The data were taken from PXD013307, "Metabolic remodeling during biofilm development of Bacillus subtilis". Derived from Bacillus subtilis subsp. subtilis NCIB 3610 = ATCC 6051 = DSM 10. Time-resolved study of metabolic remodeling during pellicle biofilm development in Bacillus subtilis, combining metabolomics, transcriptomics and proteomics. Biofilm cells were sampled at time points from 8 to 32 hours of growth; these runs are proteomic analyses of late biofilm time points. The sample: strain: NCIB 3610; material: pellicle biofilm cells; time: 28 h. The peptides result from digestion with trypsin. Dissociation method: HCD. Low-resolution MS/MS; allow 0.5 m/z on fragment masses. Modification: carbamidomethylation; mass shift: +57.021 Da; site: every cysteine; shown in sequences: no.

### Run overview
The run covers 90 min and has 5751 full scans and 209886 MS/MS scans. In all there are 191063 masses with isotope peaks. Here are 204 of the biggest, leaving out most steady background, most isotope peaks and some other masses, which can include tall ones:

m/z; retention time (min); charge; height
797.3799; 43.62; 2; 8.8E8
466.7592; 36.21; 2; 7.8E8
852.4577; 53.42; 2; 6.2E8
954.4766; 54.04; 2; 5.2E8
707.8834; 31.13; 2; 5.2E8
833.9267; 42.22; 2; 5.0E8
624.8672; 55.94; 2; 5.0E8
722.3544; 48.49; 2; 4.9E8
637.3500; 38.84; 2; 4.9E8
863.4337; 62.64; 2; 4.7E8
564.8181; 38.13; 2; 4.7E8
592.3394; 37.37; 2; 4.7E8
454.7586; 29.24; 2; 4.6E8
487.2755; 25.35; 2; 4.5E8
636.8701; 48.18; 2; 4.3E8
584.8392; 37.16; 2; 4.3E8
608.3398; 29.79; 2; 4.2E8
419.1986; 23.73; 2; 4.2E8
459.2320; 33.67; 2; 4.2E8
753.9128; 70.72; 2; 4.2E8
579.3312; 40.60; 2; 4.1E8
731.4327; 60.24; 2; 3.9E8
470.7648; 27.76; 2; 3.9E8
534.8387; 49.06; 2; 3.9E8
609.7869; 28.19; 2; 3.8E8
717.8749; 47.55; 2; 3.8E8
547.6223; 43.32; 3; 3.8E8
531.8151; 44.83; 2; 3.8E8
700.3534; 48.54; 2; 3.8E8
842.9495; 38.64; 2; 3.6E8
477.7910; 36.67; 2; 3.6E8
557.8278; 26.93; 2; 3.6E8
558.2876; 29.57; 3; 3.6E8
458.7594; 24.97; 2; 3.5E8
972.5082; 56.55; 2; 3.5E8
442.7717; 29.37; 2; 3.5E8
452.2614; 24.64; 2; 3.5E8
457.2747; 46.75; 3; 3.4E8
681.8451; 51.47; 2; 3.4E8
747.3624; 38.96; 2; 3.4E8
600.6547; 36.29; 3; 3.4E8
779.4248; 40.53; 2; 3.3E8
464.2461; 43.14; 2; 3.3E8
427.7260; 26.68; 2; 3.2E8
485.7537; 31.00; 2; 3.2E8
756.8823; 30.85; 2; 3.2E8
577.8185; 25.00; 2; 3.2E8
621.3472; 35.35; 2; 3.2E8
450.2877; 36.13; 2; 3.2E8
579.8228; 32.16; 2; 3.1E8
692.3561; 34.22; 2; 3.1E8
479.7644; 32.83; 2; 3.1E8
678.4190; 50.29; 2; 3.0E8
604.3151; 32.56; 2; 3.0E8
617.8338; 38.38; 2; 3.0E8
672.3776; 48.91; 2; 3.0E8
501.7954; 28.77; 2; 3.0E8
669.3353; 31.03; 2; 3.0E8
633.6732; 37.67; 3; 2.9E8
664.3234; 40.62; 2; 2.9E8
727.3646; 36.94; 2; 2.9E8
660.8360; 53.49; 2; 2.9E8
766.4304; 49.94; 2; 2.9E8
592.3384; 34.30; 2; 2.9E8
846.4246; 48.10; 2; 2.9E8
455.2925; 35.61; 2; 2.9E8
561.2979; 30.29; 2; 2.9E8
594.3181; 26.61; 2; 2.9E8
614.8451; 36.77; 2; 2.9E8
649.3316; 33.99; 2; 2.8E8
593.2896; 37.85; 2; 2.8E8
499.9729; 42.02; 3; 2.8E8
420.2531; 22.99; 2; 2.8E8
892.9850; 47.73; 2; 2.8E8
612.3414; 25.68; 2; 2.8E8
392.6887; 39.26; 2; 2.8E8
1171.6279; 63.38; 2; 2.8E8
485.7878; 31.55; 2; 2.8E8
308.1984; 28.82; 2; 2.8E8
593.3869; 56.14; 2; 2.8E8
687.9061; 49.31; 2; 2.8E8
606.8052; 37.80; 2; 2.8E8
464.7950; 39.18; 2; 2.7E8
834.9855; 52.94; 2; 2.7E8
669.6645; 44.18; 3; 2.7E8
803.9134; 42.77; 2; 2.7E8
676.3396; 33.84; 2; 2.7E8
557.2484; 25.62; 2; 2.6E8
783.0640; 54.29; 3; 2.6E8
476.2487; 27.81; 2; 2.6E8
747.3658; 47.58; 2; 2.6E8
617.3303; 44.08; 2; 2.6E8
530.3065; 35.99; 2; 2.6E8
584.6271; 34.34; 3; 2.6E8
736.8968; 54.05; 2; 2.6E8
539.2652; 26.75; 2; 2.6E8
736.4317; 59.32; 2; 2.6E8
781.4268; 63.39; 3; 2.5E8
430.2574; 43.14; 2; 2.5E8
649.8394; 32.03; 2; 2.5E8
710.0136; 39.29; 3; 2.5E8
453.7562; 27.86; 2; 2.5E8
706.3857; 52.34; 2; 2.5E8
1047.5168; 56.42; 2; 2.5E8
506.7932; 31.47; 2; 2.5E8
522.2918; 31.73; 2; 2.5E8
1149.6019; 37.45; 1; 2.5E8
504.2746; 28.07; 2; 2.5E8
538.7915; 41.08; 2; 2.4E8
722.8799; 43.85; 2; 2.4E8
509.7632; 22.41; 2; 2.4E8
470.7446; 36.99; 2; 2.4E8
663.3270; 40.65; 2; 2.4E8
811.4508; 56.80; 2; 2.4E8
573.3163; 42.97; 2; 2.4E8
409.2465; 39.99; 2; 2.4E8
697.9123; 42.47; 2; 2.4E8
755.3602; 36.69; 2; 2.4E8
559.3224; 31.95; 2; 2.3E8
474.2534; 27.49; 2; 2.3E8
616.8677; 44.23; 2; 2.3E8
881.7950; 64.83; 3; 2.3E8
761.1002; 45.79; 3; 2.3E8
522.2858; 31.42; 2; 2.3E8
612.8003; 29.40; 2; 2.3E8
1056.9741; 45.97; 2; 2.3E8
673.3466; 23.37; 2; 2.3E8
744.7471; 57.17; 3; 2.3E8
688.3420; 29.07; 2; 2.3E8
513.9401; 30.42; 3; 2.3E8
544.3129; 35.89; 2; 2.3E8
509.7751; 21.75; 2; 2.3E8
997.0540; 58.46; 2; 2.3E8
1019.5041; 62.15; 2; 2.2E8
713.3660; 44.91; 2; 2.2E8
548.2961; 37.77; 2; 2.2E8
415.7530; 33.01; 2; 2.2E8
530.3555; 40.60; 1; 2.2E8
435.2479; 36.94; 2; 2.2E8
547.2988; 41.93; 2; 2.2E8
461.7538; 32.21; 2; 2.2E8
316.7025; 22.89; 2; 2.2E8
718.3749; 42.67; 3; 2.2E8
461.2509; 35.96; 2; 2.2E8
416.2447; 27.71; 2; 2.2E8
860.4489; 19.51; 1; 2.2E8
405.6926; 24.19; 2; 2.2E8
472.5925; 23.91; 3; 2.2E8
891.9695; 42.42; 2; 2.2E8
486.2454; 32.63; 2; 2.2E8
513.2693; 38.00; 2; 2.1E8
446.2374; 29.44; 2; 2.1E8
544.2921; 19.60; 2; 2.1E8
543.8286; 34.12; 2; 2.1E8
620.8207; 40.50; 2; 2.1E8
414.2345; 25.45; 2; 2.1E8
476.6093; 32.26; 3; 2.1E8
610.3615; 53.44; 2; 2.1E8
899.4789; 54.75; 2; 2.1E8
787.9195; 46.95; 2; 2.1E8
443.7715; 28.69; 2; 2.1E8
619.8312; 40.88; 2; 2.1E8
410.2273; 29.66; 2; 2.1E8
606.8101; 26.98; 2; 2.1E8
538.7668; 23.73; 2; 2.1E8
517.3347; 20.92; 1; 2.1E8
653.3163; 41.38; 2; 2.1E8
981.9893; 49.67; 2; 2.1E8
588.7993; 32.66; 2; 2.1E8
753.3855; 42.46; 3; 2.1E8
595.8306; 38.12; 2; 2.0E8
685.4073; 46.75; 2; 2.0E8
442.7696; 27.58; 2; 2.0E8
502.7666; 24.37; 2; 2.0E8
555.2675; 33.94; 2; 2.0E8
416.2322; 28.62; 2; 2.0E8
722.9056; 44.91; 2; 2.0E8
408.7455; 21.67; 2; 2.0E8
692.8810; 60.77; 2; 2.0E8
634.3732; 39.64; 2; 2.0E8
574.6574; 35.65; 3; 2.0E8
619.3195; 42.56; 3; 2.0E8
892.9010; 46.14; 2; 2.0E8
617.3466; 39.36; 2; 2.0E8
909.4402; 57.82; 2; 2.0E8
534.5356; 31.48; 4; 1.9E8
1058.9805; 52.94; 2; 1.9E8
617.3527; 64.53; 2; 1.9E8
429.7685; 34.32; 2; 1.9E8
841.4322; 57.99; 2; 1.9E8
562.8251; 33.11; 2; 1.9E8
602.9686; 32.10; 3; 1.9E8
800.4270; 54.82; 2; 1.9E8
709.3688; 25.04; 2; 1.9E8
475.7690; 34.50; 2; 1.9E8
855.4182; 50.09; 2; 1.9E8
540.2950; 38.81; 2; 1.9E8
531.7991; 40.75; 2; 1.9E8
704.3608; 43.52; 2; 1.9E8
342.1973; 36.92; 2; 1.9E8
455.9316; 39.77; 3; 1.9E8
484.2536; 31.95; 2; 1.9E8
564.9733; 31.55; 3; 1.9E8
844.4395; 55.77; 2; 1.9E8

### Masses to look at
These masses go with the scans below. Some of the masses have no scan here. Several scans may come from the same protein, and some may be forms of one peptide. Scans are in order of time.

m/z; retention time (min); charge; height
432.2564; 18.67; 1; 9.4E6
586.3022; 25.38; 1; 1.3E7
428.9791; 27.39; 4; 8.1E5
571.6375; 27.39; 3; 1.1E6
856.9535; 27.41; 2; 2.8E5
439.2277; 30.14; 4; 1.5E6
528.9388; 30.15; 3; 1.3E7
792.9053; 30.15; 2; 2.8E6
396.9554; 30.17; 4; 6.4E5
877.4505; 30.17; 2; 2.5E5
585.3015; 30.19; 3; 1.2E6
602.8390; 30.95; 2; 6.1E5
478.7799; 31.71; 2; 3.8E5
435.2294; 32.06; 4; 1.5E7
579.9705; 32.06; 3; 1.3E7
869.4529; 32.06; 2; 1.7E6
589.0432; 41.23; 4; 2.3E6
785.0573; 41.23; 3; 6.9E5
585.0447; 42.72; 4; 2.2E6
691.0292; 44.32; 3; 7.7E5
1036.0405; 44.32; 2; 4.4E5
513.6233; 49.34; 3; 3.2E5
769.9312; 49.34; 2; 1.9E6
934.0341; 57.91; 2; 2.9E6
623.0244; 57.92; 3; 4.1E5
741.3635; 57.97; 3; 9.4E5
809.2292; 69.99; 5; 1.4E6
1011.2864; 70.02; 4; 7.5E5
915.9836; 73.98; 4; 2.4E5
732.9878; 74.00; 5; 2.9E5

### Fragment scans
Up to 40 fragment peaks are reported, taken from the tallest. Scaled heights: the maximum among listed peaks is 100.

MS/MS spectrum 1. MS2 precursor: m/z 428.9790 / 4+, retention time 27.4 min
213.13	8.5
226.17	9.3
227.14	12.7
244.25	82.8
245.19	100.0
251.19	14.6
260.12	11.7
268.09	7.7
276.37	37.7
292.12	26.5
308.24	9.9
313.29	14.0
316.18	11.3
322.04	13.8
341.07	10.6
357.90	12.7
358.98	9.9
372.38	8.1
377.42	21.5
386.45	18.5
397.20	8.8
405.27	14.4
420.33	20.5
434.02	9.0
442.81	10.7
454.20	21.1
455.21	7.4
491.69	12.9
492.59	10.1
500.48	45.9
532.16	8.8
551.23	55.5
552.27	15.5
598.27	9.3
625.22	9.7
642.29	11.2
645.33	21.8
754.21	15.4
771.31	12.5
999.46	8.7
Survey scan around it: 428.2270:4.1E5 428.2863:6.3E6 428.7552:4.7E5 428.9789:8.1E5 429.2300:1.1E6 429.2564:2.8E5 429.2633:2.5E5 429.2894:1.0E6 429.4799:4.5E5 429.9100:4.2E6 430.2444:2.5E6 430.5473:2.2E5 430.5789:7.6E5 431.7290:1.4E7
Annotated peaks: 260.12 (y2), 268.09 (b2-17), 276.37 (y5^2+), 357.90 (y9^3+ or y6^2+), 397.20 (y3), 442.81 (b7^2+), 454.20 (y4), 455.21 (y4 M+1), 491.69 (b8-17^2+ or b8-18^2+), 500.48 (b8^2+), 551.23 (y5), 552.27 (y5 M+1), 625.22 (b5-17), 642.29 (b5), 771.31 (b6), 999.46 (b8)
Plausible peptides:
#1 KRIEDELDYPGHIK (confidence 99%)
Protein: Ribonuclease Y (rny, O31774)

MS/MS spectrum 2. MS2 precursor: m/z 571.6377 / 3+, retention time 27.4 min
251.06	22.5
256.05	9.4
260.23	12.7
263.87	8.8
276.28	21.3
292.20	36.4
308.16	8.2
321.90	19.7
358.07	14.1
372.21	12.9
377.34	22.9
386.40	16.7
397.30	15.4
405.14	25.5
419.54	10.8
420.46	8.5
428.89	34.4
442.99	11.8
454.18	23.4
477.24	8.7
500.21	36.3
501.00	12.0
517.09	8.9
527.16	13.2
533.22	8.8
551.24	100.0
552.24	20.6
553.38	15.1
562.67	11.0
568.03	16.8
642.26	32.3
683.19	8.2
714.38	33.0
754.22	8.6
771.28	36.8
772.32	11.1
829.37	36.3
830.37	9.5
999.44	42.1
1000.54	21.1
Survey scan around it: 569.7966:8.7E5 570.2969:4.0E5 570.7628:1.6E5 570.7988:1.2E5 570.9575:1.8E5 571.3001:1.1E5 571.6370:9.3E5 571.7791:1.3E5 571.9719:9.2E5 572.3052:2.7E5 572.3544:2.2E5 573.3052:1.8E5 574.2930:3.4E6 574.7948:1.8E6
Same neutral mass as scan 1, in a different charge state and at about the same time. The peaks in common include that scan's b7^2+, b8, b8^2+, y2, y3, y4, y5 and y5^2+.
Annotated peaks: 260.23 (y2), 276.28 (y5^2+), 321.90 (b5^2+), 358.07 (y9^3+ or y6^2+), 386.40 (b6^2+), 397.30 (y3), 442.99 (b7^2+), 454.18 (y4), 500.21 (b8^2+), 527.16 (b4 or y9-18^2+), 533.22 (y5-18), 551.24 (y5), 552.24 (y5 M+1), 642.26 (b5), 714.38 (y6), 754.22 (b6-17), 771.28 (b6), 772.32 (b6 M+1), 829.37 (y7), 830.37 (y7 M+1), 999.44 (b8), 1000.54 (b8 M+1)
Plausible peptides:
#1 KRIEDELDYPGHIK (confidence 99%)
Protein: Ribonuclease Y (rny, O31774)

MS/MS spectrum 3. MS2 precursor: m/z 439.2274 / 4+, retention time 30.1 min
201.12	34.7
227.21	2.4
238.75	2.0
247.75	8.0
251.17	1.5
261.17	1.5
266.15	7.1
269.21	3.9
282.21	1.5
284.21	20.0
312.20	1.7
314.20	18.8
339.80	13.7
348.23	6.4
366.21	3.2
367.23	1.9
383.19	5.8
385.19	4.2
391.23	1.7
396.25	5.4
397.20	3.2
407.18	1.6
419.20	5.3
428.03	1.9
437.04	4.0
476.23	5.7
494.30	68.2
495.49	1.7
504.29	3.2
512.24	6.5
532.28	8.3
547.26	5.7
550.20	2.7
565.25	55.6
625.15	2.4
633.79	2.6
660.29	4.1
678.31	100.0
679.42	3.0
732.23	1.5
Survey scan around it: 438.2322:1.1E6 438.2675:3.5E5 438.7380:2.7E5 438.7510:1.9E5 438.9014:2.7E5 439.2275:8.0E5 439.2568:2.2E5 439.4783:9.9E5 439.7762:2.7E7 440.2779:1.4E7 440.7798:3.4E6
Annotated peaks: 247.75 (y4-18^2+ or y6^3+), 284.21 (b5-18^2+), 366.21 (y3-17), 383.19 (y3), 494.30 (y4-18), 495.49 (y4-18 M+1), 512.24 (y4), 565.25 (b10^2+), 633.79 (y11^2+)
Plausible peptides:
#1 IM(ox)VKPDSINDLEAHR (confidence 99%)
Protein: Ribonuclease Y (rny, O31774)

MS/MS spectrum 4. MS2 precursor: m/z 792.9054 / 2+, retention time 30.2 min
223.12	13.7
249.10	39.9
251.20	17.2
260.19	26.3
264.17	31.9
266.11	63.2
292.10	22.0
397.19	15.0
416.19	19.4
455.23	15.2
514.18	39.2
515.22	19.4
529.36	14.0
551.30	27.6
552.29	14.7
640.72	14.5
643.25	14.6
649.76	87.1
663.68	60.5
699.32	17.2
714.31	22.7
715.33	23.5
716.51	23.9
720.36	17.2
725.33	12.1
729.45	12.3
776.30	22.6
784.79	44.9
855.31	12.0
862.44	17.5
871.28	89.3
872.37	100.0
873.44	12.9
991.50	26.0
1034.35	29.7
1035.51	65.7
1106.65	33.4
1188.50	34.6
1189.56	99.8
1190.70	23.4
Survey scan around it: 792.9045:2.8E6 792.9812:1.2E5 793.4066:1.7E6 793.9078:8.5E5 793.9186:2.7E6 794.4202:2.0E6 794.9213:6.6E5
Relative to scan 1, this peptide measures about 128.09 Da lighter. Recurring here: scan 1's y2, y3 and y5. Moved by the same mass: scan 1's b5 to 514.18 (b4 here), b6 to 643.25 (b5 here), b8 to 871.28 (b7 here).
Annotated peaks: 260.19 (y2), 397.19 (y3), 514.18 (b4), 551.30 (y5), 643.25 (b5), 714.31 (y6), 784.79 (parent-17^2+), 871.28 (b7), 1034.35 (b8), 1188.50 (b10)
Plausible peptides:
#1 RIEDELDYPGHIK (confidence 99%)
Protein: Ribonuclease Y (rny, O31774)

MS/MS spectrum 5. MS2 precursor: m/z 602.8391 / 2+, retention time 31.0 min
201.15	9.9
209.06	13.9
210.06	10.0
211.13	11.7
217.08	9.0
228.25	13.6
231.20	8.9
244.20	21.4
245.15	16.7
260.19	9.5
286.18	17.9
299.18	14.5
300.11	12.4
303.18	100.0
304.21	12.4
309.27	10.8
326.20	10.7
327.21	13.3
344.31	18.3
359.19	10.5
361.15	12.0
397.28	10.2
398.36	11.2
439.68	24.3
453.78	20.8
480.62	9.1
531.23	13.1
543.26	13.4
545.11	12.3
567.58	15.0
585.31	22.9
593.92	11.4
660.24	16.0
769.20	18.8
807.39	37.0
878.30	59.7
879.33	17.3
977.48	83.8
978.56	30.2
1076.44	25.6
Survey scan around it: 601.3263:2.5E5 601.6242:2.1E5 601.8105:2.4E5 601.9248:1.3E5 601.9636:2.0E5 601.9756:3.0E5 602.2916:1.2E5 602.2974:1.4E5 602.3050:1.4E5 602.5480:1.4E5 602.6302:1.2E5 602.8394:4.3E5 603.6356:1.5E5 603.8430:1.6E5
Annotated peaks: 211.13 (b2-17), 228.25 (b2), 286.18 (y2-17), 299.18 (a3), 303.18 (y2), 309.27 (b3-18), 327.21 (b3), 398.36 (b4), 439.68 (y7^2+), 531.23 (y4), 593.92 (parent-18^2+), 660.24 (y5), 807.39 (y6), 878.30 (y7), 879.33 (y7 M+1), 977.48 (y8), 978.56 (y8 M+1), 1076.44 (y9)
Plausible peptides:
#1 KVVAFEIDQR (confidence 99%)
Protein: Ribosomal RNA small subunit methyltransferase A (rsmA, P37468)

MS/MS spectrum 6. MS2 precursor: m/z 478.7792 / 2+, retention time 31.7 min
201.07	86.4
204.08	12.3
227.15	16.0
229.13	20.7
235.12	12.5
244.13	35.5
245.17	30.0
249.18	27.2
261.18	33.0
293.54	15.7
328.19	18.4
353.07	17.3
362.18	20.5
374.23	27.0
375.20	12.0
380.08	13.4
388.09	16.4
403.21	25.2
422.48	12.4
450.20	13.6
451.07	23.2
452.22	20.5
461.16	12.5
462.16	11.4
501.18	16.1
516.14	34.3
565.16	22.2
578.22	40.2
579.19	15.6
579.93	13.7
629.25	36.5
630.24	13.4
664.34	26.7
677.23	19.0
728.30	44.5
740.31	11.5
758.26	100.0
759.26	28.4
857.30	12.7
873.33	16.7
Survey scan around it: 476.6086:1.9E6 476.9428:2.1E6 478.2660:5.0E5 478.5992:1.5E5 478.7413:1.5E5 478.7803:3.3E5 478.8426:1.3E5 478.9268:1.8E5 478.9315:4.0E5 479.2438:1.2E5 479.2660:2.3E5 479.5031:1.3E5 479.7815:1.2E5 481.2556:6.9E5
Annotated peaks: 328.19 (b3), 403.21 (y4), 516.14 (y5), 629.25 (y6), 630.24 (y6 M+1), 740.31 (y7-18), 758.26 (y7), 759.26 (y7 M+1), 857.30 (y8)
Plausible peptides:
#1 VVELLNGGR (confidence 98%)
Protein: Uncharacterized zinc-type alcohol dehydrogenase-like protein YjmD (yjmD, O35045)

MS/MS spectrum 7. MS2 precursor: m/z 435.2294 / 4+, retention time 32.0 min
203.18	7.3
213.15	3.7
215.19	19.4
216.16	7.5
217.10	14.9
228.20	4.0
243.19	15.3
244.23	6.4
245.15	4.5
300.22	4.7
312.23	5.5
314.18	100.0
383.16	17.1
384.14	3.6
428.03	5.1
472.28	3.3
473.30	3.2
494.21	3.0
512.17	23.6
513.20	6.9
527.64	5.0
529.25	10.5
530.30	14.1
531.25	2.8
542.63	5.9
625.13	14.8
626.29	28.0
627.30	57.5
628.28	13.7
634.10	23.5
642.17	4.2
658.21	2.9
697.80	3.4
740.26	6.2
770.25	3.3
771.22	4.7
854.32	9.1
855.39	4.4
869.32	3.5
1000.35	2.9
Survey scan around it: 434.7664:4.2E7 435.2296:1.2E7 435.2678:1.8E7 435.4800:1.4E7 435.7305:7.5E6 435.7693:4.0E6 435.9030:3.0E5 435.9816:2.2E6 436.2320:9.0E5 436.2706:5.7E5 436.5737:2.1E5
Against scan 3, this peptide measures about 15.99 Da lighter. The peaks in common include scan 3's y3, y4 and y11^2+.
Annotated peaks: 217.10 (a2), 312.23 (y2), 383.16 (y3), 384.14 (y3 M+1), 472.28 (b4), 494.21 (y4-18), 512.17 (y4), 513.20 (y4 M+1), 527.64 (y9^2+), 634.10 (y11^2+), 697.80 (y12^2+), 740.26 (y6), 771.22 (b7), 854.32 (y7), 855.39 (y7 M+1)
Plausible peptides:
#1 IMVKPDSINDLEAHR (confidence 99%)
Protein: Ribonuclease Y (rny, O31774)

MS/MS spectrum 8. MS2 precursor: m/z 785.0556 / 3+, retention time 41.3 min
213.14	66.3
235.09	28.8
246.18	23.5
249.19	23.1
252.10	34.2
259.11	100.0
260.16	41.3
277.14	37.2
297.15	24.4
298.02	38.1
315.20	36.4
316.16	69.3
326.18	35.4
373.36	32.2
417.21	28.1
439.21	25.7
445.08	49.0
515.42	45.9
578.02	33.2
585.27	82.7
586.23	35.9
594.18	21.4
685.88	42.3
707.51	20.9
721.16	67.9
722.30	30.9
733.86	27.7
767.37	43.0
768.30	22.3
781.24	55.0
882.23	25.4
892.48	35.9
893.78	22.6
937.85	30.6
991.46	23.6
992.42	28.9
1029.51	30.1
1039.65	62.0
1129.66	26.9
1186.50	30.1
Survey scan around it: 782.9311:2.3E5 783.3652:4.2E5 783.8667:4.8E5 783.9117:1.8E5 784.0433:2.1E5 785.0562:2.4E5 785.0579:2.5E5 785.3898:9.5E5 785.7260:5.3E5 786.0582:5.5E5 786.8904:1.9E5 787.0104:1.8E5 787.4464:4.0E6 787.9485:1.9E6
Annotated peaks: 249.19 (a2), 260.16 (y2), 277.14 (b2), 373.36 (y3), 445.08 (b4-18), 515.42 (y9^2+), 585.27 (y5), 586.23 (y5 M+1), 707.51 (y13^2+), 781.24 (y14^2+), 882.23 (y16^2+), 892.48 (y8), 1029.51 (y9)
Plausible peptides:
#1 EM(ox)GEQTTFEVGVHGLHPDLIK (confidence 99%)
Protein: Ribonuclease Y (rny, O31774)

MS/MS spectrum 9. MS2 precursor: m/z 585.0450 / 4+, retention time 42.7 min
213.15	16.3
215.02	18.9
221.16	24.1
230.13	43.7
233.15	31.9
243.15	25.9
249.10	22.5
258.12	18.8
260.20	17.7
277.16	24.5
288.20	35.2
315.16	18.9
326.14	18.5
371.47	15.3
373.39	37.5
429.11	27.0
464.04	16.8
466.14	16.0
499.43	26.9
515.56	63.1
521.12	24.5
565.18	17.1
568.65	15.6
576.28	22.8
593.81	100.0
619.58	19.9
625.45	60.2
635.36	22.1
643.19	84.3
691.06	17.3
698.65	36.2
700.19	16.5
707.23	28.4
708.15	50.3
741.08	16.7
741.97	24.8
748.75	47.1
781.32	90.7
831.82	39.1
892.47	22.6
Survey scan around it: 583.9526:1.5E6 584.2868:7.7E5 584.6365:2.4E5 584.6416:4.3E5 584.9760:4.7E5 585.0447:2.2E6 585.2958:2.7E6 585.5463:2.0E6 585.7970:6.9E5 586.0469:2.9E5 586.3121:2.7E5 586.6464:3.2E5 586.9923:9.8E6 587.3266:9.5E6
Compared with scan 8, the neutral mass is about 15.99 Da lighter. Recurring here: scan 8's y2, y3, y8, y13^2+ and y14^2+.
Annotated peaks: 233.15 (a2), 243.15 (b2-18 or y2-17), 260.20 (y2), 373.39 (y3), 429.11 (b4-18 or y12^3+), 521.12 (y14^3+), 565.18 (y10^2+), 593.81 (y11^2+), 643.19 (y12^2+), 707.23 (y13^2+), 781.32 (y14^2+), 831.82 (y15^2+), 892.47 (y8)
Plausible peptides:
#1 EMGEQTTFEVGVHGLHPDLIK (confidence 99%)
Protein: Ribonuclease Y (rny, O31774)

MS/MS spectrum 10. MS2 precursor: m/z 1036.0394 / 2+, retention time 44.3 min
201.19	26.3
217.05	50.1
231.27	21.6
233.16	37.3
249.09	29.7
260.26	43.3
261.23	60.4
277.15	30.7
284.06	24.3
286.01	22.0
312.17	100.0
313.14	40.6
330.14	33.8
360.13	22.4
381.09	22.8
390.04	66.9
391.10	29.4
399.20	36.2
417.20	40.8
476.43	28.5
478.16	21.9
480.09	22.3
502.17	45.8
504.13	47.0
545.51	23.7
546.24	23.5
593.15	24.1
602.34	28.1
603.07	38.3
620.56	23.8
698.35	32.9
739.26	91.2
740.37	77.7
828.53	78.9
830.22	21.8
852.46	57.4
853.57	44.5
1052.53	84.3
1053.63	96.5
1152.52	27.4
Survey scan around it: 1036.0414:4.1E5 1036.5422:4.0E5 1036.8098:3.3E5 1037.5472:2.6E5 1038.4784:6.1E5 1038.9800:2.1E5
Annotated peaks: 217.05 (b2), 260.26 (y2), 312.17 (b3-18), 330.14 (b3), 399.20 (b4-18), 417.20 (b4), 602.34 (y5), 698.35 (y12^2+), 739.26 (y6), 852.46 (y7), 1052.53 (y9)
Plausible peptides:
#1 DTLSPYENVTVIHQDVLK (confidence 99%)
Protein: Ribosomal RNA small subunit methyltransferase A (rsmA, P37468)

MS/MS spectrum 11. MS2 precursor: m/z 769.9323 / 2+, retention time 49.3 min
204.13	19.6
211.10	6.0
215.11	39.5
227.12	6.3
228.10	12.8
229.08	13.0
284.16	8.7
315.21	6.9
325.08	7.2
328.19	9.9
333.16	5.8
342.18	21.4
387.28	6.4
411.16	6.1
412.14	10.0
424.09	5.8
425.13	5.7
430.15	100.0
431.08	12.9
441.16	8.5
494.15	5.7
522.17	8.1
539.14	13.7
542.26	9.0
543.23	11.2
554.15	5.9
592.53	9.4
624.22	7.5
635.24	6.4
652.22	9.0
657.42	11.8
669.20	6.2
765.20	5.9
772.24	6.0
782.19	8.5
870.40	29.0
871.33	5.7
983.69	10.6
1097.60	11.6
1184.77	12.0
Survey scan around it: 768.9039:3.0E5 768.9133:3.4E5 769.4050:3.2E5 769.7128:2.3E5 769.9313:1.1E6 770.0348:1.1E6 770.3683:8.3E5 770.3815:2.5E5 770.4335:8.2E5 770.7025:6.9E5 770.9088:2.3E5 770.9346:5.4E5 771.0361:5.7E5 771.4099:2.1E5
Annotated peaks: 204.13 (y2), 215.11 (b2), 315.21 (y3-18), 328.19 (b3), 333.16 (y3), 412.14 (y4-18), 424.09 (b4-18), 430.15 (y4), 431.08 (y4 M+1), 539.14 (b5-17), 543.23 (y5), 652.22 (b6-17), 657.42 (y6), 870.40 (y8), 871.33 (y8 M+1), 983.69 (y9), 1097.60 (y10)
Plausible peptides:
#1 TLLNNLVNNLPEGK (confidence 99%)
Protein: Ribosomal RNA small subunit methyltransferase A (rsmA, P37468)

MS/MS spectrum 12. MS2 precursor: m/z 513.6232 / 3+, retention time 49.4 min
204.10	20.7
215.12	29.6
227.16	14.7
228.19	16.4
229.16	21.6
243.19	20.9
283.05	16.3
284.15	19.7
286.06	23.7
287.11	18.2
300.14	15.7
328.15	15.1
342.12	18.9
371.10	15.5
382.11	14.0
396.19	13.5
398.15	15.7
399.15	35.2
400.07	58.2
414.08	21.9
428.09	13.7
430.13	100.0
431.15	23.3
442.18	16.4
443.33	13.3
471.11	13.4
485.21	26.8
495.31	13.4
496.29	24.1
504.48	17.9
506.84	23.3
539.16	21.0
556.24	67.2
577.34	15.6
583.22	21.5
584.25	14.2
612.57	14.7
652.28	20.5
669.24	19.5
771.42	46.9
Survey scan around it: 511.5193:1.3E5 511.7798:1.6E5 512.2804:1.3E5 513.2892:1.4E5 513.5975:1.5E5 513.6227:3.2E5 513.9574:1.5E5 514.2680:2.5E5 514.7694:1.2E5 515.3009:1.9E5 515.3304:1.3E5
Same neutral mass as scan 11, at another charge and at about the same time. The peaks in common include that scan's b2, b3, y2 and y4.
Annotated peaks: 204.10 (y2), 215.12 (b2), 300.14 (a3), 328.15 (b3), 430.13 (y4), 431.15 (y4 M+1), 442.18 (b4), 556.24 (b5), 652.28 (b6-17), 669.24 (b6), 771.42 (y7)
Plausible peptides:
#1 TLLNNLVNNLPEGK (confidence 99%)
Protein: Ribosomal RNA small subunit methyltransferase A (rsmA, P37468)

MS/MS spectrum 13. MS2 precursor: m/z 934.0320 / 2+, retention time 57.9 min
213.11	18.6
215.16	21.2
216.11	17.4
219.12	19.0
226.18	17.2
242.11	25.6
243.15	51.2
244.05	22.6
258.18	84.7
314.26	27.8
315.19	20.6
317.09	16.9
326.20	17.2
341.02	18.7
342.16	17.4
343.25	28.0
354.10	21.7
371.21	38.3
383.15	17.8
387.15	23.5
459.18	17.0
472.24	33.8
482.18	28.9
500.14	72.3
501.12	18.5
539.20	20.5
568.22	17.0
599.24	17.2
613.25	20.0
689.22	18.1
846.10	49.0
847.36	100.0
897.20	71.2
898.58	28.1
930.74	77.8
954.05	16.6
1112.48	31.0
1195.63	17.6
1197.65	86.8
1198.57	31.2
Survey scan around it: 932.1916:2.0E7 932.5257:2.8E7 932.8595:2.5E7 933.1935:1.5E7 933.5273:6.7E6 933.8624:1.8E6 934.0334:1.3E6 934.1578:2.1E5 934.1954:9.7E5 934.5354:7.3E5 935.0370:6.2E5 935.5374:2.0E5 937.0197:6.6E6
Annotated peaks: 258.18 (b3), 314.26 (y3-17), 343.25 (a4), 371.21 (b4), 459.18 (y4), 472.24 (a5), 482.18 (b5-18), 500.14 (b5), 501.12 (b5 M+1), 599.24 (y12^2+), 613.25 (b6), 689.22 (y6), 930.74 (y9), 1197.65 (y12), 1198.57 (y12 M+1)
Plausible peptides:
#1 TGVIEIGPGIGALTEQLAK (confidence 90%)
Protein: Ribosomal RNA small subunit methyltransferase A (rsmA, P37468)

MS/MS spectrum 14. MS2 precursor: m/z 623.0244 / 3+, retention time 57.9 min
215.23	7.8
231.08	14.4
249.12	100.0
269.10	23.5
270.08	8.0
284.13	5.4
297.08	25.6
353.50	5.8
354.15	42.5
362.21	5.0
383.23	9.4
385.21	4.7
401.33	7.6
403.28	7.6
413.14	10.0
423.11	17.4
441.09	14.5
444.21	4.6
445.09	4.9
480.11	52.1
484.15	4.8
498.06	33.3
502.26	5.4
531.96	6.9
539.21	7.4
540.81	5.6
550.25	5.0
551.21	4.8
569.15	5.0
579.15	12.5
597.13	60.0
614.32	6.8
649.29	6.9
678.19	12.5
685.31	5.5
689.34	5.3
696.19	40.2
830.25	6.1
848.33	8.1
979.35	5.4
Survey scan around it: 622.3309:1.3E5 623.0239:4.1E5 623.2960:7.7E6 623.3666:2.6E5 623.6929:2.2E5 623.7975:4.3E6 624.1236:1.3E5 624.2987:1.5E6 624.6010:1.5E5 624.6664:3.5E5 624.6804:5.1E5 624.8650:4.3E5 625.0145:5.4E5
Annotated peaks: 413.14 (b9^2+), 498.06 (b11^2+), 689.34 (y6), 696.19 (b15-18^2+)
Plausible peptides:
#1 TGVIEIGPGIGALTEQLAK (confidence 60%)
Protein: Ribosomal RNA small subunit methyltransferase A (rsmA, P37468), if the peptide is right

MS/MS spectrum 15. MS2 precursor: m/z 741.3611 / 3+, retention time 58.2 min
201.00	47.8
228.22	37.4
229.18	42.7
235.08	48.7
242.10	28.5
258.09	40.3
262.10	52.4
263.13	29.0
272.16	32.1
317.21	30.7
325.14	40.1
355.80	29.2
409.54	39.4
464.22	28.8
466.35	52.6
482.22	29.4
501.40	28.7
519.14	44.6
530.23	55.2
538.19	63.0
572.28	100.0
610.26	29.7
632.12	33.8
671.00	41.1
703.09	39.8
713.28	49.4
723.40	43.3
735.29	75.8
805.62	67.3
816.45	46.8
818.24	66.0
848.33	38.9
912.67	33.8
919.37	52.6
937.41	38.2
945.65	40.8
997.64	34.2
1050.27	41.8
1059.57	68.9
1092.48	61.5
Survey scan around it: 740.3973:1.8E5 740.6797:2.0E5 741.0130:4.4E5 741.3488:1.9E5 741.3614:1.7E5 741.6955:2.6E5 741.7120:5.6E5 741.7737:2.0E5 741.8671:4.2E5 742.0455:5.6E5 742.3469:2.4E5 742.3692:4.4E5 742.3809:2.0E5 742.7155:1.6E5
Annotated peaks: 242.10 (b4-18^2+), 409.54 (b7^2+), 466.35 (b8^2+), 519.14 (y5), 530.23 (b10^2+), 632.12 (y6), 671.00 (b6), 703.09 (y14^2+), 735.29 (parent-18^3+), 818.24 (b7), 848.33 (y8), 919.37 (y9), 945.65 (b18^2+), 1050.27 (y10), 1059.57 (b10)
Plausible peptides:
#1 HSM(ox)EVAFLAGLMASELGEDAK (confidence 90%)
Protein: Ribonuclease Y (rny, O31774)

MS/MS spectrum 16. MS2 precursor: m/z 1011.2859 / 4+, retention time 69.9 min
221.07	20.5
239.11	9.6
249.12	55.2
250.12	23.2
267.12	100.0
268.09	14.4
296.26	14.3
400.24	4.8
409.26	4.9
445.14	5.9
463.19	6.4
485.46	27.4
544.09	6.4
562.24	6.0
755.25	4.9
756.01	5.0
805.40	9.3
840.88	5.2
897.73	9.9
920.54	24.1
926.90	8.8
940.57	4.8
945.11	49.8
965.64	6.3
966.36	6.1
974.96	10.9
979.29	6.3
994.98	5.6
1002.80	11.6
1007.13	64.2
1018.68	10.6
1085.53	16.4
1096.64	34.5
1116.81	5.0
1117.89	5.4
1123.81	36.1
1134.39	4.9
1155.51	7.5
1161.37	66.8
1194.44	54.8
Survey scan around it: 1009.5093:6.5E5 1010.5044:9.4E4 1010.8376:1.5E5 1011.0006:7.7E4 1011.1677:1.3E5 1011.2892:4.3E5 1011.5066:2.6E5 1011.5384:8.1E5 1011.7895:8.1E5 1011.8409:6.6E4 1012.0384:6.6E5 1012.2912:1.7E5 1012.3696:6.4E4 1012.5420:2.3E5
Annotated peaks: 239.11 (a2), 249.12 (b2-18), 267.12 (b2), 400.24 (y4), 445.14 (b4-18), 463.19 (b4), 485.46 (y10^2+), 562.24 (b5), 805.40 (y17^2+), 920.54 (y28^3+), 926.90 (b17^2+), 974.96 (b18^2+), 994.98 (y30^3+), 1007.13 (parent-18^4+), 1018.68 (y31^3+), 1085.53 (y33^3+), 1155.51 (y12), 1194.44 (y36^3+)
Plausible peptides:
#1 EHPVVINSIASHHGDEEPTSIIAVLVAAADALSAARPGAR (confidence 90%)
Protein: Ribonuclease Y (rny, O31774)

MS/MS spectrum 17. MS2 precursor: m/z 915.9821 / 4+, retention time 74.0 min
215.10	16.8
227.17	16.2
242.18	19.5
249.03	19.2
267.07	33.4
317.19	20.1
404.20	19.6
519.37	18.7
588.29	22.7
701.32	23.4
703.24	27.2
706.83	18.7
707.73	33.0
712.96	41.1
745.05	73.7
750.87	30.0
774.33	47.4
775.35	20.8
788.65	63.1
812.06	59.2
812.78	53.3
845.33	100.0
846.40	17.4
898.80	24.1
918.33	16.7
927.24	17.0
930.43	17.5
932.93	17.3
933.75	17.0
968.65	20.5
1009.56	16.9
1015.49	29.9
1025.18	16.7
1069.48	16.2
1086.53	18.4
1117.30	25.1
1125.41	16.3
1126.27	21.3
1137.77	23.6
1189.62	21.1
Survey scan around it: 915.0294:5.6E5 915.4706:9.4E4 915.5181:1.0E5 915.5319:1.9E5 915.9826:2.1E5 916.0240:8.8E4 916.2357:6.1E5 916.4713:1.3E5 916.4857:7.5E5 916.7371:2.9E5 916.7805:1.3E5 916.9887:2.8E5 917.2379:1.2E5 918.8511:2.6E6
Annotated peaks: 249.03 (b2-18), 267.07 (b2), 317.19 (y3), 404.20 (y4), 588.29 (y6), 703.24 (y7), 712.96 (b20^3+), 750.87 (b21^3+), 774.33 (y8), 775.35 (y8 M+1), 788.65 (b22^3+), 812.06 (b23^3+), 845.33 (y9), 846.40 (y9 M+1), 1015.49 (y11), 1069.48 (b20^2+), 1086.53 (b32^3+), 1125.41 (b21^2+), 1189.62 (y24^2+)
Plausible peptides:
#1 EHPVVINSIASHHGDEEPTSIIAVLVAAADALSAAR (confidence 90%)
Protein: Ribonuclease Y (rny, O31774)

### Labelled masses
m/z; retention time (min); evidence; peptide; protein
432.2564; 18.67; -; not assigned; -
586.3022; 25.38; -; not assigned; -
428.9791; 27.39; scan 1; KRIEDELDYPGHIK; rny
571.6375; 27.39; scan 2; KRIEDELDYPGHIK; rny
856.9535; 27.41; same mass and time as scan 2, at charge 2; KRIEDELDYPGHIK; rny
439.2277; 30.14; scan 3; IM(ox)VKPDSINDLEAHR; rny
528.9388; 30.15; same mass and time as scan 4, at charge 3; RIEDELDYPGHIK; rny
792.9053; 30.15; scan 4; RIEDELDYPGHIK; rny
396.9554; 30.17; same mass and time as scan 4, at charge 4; RIEDELDYPGHIK; rny
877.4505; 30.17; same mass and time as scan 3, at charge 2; IM(ox)VKPDSINDLEAHR; rny
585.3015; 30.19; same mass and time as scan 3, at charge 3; IM(ox)VKPDSINDLEAHR; rny
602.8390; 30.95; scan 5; KVVAFEIDQR; rsmA
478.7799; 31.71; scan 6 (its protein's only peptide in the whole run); VVELLNGGR; yjmD (rests on one peptide)
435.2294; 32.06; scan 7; IMVKPDSINDLEAHR; rny
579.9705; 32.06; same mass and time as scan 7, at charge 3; IMVKPDSINDLEAHR; rny
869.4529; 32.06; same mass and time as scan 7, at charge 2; IMVKPDSINDLEAHR; rny
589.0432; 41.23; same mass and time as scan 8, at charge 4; EM(ox)GEQTTFEVGVHGLHPDLIK; rny
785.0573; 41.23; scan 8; EM(ox)GEQTTFEVGVHGLHPDLIK; rny
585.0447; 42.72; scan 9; EMGEQTTFEVGVHGLHPDLIK; rny
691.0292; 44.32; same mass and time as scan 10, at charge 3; DTLSPYENVTVIHQDVLK; rsmA
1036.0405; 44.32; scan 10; DTLSPYENVTVIHQDVLK; rsmA
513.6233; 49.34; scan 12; TLLNNLVNNLPEGK; rsmA
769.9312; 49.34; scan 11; TLLNNLVNNLPEGK; rsmA
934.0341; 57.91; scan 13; TGVIEIGPGIGALTEQLAK; rsmA
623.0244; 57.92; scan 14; TGVIEIGPGIGALTEQLAK (uncertain); rsmA, if the peptide is right
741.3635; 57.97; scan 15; HSM(ox)EVAFLAGLMASELGEDAK; rny
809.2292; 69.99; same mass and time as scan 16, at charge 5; EHPVVINSIASHHGDEEPTSIIAVLVAAADALSAARPGAR; rny
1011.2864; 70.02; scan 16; EHPVVINSIASHHGDEEPTSIIAVLVAAADALSAARPGAR; rny
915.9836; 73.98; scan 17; EHPVVINSIASHHGDEEPTSIIAVLVAAADALSAAR; rny
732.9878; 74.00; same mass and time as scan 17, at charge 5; EHPVVINSIASHHGDEEPTSIIAVLVAAADALSAAR; rny

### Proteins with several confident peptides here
- Scans 1, 2, 3, 4, 7, 8, 9, 15, 16 and 17: 7 peptides of Ribonuclease Y (rny, O31774). These scans cover residues 301-321, 339-359, 395-434, 472-486 and 493-506 of its 520 residues.
- Scans 5, 10, 11, 12 and 13: 4 peptides of Ribosomal RNA small subunit methyltransferase A (rsmA, P37468). These scans cover residues 50-68, 72-81, 88-105 and 238-251 of its 292 residues. Scan 14 may belong here too.